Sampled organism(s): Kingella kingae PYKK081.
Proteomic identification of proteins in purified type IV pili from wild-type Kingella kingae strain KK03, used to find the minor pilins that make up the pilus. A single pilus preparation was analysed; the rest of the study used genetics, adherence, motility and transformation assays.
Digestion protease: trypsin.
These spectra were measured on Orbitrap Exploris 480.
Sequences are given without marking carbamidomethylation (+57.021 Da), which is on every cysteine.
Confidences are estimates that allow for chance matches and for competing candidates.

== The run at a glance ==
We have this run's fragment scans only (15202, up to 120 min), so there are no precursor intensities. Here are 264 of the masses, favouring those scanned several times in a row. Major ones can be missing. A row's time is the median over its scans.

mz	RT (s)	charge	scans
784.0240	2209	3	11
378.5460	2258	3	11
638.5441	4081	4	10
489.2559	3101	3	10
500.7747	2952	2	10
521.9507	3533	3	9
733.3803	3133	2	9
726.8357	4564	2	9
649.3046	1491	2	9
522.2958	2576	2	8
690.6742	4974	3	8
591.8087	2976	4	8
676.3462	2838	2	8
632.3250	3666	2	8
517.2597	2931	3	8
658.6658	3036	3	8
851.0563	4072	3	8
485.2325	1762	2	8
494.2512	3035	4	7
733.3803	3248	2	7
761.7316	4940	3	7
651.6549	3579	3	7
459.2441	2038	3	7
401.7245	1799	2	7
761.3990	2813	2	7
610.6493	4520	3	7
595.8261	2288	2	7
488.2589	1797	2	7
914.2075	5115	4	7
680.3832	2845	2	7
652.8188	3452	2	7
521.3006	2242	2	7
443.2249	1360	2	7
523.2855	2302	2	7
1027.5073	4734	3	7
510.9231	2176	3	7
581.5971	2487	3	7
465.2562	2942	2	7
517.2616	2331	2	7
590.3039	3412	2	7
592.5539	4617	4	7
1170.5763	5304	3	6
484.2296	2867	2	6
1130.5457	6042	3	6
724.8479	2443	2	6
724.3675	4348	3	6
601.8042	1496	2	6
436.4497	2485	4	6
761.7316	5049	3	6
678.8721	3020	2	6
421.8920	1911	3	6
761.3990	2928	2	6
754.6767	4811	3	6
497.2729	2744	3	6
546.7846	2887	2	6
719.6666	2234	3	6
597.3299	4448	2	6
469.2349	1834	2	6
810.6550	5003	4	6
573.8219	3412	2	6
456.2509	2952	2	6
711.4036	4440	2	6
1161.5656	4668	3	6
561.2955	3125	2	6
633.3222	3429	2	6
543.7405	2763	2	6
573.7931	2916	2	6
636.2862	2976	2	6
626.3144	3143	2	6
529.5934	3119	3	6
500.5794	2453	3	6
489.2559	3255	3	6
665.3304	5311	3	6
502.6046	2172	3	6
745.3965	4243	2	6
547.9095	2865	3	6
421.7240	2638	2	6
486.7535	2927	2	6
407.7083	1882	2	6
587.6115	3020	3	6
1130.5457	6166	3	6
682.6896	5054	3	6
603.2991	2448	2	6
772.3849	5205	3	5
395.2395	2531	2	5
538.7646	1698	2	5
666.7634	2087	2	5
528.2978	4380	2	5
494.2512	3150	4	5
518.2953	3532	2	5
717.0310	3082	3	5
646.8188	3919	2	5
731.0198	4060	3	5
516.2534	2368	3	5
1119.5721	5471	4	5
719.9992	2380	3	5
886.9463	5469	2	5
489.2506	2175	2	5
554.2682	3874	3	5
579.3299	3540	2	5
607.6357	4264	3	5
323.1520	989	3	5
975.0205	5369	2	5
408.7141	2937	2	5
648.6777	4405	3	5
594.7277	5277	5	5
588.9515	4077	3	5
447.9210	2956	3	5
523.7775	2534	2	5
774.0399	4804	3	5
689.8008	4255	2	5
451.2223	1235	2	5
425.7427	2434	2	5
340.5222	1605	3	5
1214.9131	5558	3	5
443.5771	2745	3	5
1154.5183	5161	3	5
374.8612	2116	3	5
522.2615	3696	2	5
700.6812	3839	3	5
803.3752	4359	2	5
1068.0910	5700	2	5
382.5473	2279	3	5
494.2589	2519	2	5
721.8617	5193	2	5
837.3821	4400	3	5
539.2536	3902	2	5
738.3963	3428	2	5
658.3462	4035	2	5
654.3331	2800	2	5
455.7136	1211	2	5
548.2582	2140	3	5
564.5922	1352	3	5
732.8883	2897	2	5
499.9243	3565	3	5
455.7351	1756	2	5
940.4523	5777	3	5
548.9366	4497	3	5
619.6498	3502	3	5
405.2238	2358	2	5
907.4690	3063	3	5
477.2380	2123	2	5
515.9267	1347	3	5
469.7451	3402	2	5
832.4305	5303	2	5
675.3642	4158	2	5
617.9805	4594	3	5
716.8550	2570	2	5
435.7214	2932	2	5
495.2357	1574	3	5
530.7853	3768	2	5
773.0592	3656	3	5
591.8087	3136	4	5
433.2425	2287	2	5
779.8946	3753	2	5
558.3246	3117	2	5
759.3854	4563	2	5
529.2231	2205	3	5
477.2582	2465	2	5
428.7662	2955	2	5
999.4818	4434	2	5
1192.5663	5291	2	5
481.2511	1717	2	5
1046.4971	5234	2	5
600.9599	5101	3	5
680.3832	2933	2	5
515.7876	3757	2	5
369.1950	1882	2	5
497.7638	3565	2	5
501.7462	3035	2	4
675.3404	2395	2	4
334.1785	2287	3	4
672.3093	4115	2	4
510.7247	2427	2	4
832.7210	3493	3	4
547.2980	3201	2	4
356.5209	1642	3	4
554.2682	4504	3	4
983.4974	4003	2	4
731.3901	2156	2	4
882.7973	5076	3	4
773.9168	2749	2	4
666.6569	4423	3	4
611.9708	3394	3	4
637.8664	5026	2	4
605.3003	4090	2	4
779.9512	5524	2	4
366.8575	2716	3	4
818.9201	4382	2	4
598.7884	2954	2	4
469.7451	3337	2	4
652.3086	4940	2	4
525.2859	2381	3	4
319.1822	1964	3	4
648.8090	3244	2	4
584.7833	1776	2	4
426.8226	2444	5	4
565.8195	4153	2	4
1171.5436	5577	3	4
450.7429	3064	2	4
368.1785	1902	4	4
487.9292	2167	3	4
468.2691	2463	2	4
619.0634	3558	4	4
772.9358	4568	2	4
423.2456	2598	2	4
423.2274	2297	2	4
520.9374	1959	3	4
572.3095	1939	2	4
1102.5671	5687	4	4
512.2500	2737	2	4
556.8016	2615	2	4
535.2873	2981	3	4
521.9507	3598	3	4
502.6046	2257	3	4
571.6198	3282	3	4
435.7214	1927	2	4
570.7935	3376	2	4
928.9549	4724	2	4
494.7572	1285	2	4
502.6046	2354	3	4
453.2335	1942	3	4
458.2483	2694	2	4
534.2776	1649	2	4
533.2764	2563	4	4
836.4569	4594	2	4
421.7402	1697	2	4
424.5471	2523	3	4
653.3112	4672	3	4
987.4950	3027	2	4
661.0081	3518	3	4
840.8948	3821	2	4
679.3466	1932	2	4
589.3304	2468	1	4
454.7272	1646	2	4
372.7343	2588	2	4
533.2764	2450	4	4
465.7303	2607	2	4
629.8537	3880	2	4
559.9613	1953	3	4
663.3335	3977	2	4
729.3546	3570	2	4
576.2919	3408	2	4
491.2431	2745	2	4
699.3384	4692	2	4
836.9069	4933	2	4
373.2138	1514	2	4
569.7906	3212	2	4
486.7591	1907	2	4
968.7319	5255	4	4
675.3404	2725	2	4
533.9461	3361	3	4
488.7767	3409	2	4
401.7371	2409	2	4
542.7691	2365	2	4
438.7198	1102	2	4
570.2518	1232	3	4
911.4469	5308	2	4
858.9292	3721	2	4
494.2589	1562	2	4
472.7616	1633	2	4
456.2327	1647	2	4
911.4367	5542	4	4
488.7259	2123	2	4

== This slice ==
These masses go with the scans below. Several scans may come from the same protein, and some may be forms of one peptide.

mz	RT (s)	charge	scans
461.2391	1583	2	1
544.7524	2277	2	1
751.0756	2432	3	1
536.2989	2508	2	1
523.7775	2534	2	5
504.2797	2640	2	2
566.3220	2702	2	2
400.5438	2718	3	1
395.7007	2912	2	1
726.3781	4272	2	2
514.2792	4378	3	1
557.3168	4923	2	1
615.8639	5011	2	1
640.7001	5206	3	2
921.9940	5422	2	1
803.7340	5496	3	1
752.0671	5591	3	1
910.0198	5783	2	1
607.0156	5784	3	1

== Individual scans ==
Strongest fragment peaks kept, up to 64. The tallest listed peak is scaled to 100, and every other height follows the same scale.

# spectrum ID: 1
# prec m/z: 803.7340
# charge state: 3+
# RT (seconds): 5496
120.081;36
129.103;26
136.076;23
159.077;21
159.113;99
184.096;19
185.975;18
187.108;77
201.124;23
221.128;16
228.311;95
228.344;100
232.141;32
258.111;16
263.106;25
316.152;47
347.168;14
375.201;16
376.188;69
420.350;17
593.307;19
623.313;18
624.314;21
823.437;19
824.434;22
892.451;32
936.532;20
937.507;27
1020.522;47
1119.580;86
Matched peaks: y2 at 232.141; y16^2 at 824.434; b2 at 187.108; b12^2 at 593.307; a2 at 159.113; imm F at 120.081
Possible peptides: {"SVSALGSCGPRIAVSGFRAGSCGR": "about even"}

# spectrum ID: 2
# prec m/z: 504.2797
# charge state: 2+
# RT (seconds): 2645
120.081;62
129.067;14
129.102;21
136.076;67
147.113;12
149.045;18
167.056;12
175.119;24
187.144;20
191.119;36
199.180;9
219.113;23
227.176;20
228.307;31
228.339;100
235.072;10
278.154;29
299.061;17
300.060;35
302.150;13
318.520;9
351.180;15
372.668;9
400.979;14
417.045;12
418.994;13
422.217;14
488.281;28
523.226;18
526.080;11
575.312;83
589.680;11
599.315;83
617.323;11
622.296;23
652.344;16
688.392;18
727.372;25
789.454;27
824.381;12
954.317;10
Matched peaks: y1 at 147.113; y6 at 575.312; y7 at 688.392; y8 at 789.454; b2 at 219.113; y1-H2O at 129.102; b3-H2O at 302.150; a2 at 191.119; imm F at 120.081
Possible peptides: {"FATIGGQSVK": "highly likely"}

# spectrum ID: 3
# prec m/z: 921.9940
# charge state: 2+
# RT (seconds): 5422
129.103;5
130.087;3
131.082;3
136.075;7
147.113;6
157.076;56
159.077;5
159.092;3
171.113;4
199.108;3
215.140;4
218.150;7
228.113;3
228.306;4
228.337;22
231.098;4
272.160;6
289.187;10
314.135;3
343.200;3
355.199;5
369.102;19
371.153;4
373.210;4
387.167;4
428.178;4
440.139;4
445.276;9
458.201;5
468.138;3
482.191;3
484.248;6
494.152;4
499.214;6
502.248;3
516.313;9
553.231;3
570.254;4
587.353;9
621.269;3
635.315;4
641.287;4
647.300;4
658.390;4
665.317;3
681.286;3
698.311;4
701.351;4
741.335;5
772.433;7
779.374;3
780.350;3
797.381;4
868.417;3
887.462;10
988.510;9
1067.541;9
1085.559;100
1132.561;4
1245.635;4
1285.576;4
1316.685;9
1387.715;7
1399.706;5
Matched peaks: y10 at 1132.561; y11 at 1245.635; y12 at 1316.685; y13 at 1387.715; b3 at 272.160; b4 at 343.200
Possible peptides: {"ISAALAALDVDDVTELAR": "highly likely"}

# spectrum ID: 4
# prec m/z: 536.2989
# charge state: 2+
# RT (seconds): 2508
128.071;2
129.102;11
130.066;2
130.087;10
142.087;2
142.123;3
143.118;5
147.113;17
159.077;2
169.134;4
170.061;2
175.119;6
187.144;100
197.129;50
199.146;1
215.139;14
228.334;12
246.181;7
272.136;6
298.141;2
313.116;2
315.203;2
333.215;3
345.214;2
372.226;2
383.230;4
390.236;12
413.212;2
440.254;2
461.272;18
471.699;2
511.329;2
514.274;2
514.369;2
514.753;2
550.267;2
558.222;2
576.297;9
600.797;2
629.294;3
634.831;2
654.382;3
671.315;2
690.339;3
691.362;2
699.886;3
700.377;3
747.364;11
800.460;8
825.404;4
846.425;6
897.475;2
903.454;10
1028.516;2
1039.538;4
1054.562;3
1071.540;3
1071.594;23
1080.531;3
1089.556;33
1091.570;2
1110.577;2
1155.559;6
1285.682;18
Matched peaks: no assignments
Possible peptides: none found

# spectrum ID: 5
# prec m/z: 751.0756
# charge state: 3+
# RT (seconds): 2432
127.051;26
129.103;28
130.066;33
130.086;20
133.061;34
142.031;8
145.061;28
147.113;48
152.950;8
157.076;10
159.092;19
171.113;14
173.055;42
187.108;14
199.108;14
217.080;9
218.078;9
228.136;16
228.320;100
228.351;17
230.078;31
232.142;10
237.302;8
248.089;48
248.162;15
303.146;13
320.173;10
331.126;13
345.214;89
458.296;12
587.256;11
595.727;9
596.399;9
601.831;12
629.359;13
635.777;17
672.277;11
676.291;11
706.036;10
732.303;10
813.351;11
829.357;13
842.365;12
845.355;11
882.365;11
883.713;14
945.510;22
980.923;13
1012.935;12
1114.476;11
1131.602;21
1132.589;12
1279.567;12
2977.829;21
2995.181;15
Matched peaks: no assignments
Possible peptides: unassigned

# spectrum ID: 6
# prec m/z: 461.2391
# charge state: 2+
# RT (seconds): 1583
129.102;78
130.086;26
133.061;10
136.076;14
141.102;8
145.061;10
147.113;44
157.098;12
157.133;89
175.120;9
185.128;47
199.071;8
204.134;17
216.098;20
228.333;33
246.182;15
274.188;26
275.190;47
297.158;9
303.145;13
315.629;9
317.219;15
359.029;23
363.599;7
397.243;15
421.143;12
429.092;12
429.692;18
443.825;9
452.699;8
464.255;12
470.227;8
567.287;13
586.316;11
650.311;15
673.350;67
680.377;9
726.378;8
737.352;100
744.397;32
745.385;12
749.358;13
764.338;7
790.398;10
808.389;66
Matched peaks: y1 at 147.113; y2 at 204.134; y3 at 317.219; y4 at 464.255; y7 at 737.352; y8 at 808.389; b2 at 185.128; y1-H2O at 129.102; y1-NH3 at 130.086; y7-CH4SO at 673.350; a2 at 157.133; int. SG at 145.061; int. ASG at 216.098; int. SGEM(ox) at 421.143
Possible peptides: {"IASGEM(ox)LGK": "almost certain"}

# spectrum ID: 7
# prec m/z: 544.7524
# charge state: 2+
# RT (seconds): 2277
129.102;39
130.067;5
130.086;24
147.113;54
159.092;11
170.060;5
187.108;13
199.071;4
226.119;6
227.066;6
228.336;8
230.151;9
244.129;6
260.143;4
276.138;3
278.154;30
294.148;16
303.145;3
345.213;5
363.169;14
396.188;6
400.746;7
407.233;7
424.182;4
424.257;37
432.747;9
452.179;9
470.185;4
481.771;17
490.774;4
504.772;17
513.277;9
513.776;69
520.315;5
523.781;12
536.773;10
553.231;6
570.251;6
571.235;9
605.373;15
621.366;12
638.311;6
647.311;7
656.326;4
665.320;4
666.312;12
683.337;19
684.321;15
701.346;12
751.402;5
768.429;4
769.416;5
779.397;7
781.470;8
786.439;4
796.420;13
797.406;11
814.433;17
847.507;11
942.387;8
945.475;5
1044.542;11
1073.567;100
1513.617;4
Matched peaks: no assignments
Possible peptides: unidentified

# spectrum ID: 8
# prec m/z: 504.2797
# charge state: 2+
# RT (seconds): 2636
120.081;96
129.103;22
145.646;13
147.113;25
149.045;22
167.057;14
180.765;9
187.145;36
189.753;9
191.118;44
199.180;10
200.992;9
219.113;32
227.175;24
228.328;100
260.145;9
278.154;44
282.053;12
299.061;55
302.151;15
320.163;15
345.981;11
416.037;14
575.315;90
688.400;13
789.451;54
The same precursor as scan 2 and at about the same time. Recurring here: scan 2's b2, y1, y6, y7 and y8.
Matched peaks: y1 at 147.113; y6 at 575.315; y7 at 688.400; y8 at 789.451; b2 at 219.113; b3 at 320.163; y1-H2O at 129.103; b3-H2O at 302.151; a2 at 191.118; imm F at 120.081
Possible peptides: {"FATIGGQSVK": "highly likely"}

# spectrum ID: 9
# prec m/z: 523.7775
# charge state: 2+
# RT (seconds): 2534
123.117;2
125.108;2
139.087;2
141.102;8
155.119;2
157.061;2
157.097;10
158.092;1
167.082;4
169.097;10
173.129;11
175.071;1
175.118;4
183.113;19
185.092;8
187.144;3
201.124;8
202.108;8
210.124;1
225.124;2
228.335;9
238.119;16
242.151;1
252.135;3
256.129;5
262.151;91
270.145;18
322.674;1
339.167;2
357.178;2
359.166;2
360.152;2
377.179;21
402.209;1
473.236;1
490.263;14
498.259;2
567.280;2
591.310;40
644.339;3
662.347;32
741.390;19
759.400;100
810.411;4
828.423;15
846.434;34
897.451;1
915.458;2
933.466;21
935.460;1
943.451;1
Matched peaks: y1 at 175.118; y7 at 846.434; y8 at 933.466; b2 at 201.124; y1-NH3 at 158.092; y7-H2O at 828.423; y8-H2O at 915.458; b2-H2O at 183.113; a2 at 173.129
Possible peptides: {"LSNVELSER": "about even"}

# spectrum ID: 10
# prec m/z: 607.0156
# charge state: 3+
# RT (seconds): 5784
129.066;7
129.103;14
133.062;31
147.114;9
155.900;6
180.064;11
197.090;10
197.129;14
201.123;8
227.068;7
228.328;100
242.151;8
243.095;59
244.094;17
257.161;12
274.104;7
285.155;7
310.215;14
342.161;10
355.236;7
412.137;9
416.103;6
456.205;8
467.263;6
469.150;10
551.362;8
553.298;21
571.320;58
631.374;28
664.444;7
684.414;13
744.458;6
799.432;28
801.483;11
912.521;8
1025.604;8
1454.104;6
Matched peaks: y1 at 147.114; y5 at 571.320; y6 at 684.414; y7 at 799.432; y8 at 912.521; y9 at 1025.604; b2 at 244.094; b5 at 553.298; y1-H2O at 129.103; y2-H2O at 257.161; b2-NH3 at 227.068; int. PVI at 310.215; int. ILQ at 355.236; int. PVILQ at 551.362; int. PVILQL at 664.444
Possible peptides: {"DQPVILQLLDLPQAQK": "almost certain"}

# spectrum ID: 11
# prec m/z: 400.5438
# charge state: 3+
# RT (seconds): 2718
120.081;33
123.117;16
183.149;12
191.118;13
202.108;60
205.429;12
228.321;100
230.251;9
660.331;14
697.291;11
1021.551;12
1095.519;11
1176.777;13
Matched peaks: y6 at 660.331; a2 at 191.118; imm F at 120.081
Possible peptides: {"AFLAHEGLADR": "about even"}

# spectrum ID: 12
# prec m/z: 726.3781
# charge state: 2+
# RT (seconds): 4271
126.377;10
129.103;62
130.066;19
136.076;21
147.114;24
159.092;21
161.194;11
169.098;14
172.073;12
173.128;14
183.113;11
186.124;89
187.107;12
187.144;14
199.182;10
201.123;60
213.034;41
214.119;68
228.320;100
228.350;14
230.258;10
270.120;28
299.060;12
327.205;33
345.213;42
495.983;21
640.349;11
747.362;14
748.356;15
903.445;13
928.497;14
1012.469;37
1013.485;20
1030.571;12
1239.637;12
Matched peaks: y2 at 270.120; y6 at 640.349; y10 at 1012.469; b2 at 214.119; b3 at 327.205; a2 at 186.124
Possible peptides: {"NVILGADEGTLVHN": "highly likely"}

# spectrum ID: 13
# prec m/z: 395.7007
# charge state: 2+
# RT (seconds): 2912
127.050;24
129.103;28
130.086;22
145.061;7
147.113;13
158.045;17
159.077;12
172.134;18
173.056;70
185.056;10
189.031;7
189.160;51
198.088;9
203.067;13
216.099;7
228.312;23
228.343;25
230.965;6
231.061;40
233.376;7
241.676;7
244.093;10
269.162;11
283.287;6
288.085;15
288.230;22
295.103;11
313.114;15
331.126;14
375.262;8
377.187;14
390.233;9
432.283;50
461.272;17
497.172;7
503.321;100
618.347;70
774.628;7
Matched peaks: y1 at 147.113; y3 at 390.233; y4 at 503.321; y5 at 618.347; b2 at 173.056; b3 at 288.085; y1-H2O at 129.103; y1-NH3 at 130.086; a2 at 145.061
Possible peptides: {"DGDLDKK": "more likely than not"}

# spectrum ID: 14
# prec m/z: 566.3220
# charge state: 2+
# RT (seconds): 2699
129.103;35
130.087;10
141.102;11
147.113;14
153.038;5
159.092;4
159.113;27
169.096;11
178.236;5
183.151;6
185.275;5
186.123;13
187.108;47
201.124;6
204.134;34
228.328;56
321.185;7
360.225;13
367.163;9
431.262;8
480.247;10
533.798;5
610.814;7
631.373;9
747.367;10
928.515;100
Matched peaks: no assignments
Possible peptides: not identified

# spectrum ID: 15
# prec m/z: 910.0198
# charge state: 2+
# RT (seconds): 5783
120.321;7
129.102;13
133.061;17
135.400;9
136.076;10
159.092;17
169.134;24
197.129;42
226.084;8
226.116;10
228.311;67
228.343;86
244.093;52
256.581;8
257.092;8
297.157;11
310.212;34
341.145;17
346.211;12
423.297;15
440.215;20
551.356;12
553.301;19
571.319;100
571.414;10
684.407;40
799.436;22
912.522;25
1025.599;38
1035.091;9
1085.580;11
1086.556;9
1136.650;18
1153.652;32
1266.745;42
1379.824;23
Same neutral mass as scan 10, at another charge and at about the same time. Recurring here: scan 10's b2, b5, y5, y6, y7, y8 and y9.
Matched peaks: y3 at 346.211; y5 at 571.319; y6 at 684.407; y7 at 799.436; y8 at 912.522; y9 at 1025.599; y10 at 1153.652; y11 at 1266.745; y12 at 1379.824; b2 at 244.093; b3 at 341.145; b4 at 440.215; b5 at 553.301; y1-H2O at 129.102; y10-NH3 at 1136.650; b2-H2O at 226.084; int. PV-CO at 169.134; int. PV at 197.129; int. PQA at 297.157; int. PVI at 310.212; int. PVIL at 423.297; int. PVILQ at 551.356
Possible peptides: {"DQPVILQLLDLPQAQK": "almost certain"}

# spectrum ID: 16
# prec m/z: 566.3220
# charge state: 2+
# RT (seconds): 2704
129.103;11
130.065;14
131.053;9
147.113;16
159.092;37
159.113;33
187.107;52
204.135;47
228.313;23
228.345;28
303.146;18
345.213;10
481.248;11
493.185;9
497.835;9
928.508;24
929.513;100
Matched peaks: y1 at 147.113; y2 at 204.135; b9 at 928.508; y1-H2O at 129.103; y2-NH3 at 187.107
Possible peptides: {"AVSQIAEKTGK": "less likely"}

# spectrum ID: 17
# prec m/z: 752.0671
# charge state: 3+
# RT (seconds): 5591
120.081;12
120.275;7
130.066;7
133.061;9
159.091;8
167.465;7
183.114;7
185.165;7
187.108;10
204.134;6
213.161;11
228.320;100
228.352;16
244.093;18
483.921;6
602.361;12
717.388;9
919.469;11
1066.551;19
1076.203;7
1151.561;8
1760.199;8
Matched peaks: y6 at 602.361; y7 at 717.388; y10 at 1066.551; b2 at 213.161; a2 at 185.165; imm F at 120.081
Possible peptides: {"IVIFAAGTGNPFFTTDTAAALR": "about even"}

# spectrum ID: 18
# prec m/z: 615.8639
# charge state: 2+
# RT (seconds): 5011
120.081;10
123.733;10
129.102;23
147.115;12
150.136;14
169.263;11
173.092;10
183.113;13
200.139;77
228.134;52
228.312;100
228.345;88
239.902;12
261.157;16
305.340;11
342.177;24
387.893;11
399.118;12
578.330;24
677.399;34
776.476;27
Matched peaks: y1 at 147.115; y2 at 261.157; y5 at 578.330; y6 at 677.399; y7 at 776.476; b2 at 228.134; b3 at 342.177; y1-H2O at 129.102; a2 at 200.139; imm F at 120.081
Possible peptides: {"NLNIVVFGINK": "almost certain"}

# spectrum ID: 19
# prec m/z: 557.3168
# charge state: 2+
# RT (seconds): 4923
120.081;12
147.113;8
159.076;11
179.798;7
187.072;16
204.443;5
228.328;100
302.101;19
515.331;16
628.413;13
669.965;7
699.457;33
Matched peaks: y5 at 515.331; y6 at 628.413; y7 at 699.457; b2 at 187.072; b3 at 302.101; a2 at 159.076
Possible peptides: {"DADIAILVGAR": "almost certain"}

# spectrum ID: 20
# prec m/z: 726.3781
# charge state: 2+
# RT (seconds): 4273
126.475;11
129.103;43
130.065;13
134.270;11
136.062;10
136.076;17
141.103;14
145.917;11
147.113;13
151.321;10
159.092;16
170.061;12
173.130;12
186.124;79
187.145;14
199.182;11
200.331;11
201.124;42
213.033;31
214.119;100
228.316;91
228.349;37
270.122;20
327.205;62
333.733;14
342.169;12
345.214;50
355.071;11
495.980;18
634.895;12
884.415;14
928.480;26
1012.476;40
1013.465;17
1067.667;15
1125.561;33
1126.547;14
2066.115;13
The same precursor as scan 12 and at about the same time. The peaks in common include that scan's b2, b3, y2 and y10.
Matched peaks: y2 at 270.122; y8 at 884.415; y10 at 1012.476; y11 at 1125.561; b2 at 214.119; b3 at 327.205; a2 at 186.124
Possible peptides: {"NVILGADEGTLVHN": "highly likely"}

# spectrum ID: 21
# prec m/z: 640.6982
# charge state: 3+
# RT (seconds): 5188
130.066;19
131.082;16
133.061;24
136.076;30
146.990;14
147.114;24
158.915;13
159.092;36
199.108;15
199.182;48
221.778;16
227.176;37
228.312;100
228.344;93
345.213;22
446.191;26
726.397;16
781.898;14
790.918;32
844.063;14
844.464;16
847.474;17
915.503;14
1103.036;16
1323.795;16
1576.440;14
Matched peaks: y1 at 147.114; y8 at 844.464; y9 at 915.503; y15^2 at 726.397; y16^2 at 790.918; y17^2 at 847.474; b2 at 227.176; y16-H2O^2 at 781.898; a2 at 199.182
Possible peptides: {"LLIEASGLAHAAGVIDELK": "highly likely"}

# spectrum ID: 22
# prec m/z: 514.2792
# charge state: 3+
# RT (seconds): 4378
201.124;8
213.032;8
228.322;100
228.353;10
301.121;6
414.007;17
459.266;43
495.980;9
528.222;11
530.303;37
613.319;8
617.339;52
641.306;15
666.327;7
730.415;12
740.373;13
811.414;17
Matched peaks: y4 at 459.266; y5 at 530.303; y6 at 617.339; y7 at 730.415; b5 at 528.222; b6 at 641.306; b7 at 740.373; b8 at 811.414; int. LS at 201.124
Possible peptides: {"GFAHDIVALSAGVQR": "almost certain"}

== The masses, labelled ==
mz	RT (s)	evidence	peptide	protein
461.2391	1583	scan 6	IASGEM(ox)LGK	mdh
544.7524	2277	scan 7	unassigned	-
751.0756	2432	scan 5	unassigned	-
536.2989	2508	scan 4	unassigned	-
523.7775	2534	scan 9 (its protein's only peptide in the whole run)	LSNVELSER (only a guess)	lrp, if the peptide is right (rests on one peptide)
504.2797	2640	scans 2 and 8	FATIGGQSVK	mdh
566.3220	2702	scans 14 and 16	AVSQIAEKTGK (only a guess)	mdh, if the peptide is right
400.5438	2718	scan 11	AFLAHEGLADR (uncertain)	ppsA, if the peptide is right
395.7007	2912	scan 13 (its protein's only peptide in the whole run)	DGDLDKK (uncertain)	pilA1, if the peptide is right (rests on one peptide)
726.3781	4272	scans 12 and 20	NVILGADEGTLVHN	pyrH
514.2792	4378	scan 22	GFAHDIVALSAGVQR	ppsA
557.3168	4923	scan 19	DADIAILVGAR	mdh
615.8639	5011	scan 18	NLNIVVFGINK	pyrH
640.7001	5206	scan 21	LLIEASGLAHAAGVIDELK	yjiA
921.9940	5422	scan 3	ISAALAALDVDDVTELAR	ppsA
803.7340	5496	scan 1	SVSALGSCGPRIAVSGFRAGSCGR (uncertain)	-
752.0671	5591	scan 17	IVIFAAGTGNPFFTTDTAAALR (uncertain)	pyrH, if the peptide is right
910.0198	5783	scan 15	DQPVILQLLDLPQAQK	mdh
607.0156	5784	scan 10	DQPVILQLLDLPQAQK	mdh

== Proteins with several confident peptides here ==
- Scans 2, 6, 8, 10, 15 and 19: 4 peptides of Malate dehydrogenase (mdh, A0A2P9ENQ0). These scans cover residues 24-48, 80-90 and 197-206 of its 325 residues. Scan 16 may belong here too.
- Scans 3 and 22: 2 peptides of Phosphoenolpyruvate synthase (ppsA, A0AAX2J298). These scans cover residues 64-81 and 177-191 of its 799 residues. Scan 11 may belong here too.
- Scans 12, 18 and 20: 2 peptides of Uridylate kinase (pyrH, A0AAX2J288). These scans cover residues 209-219 and 225-238 of its 238 residues. Scan 17 may belong here too.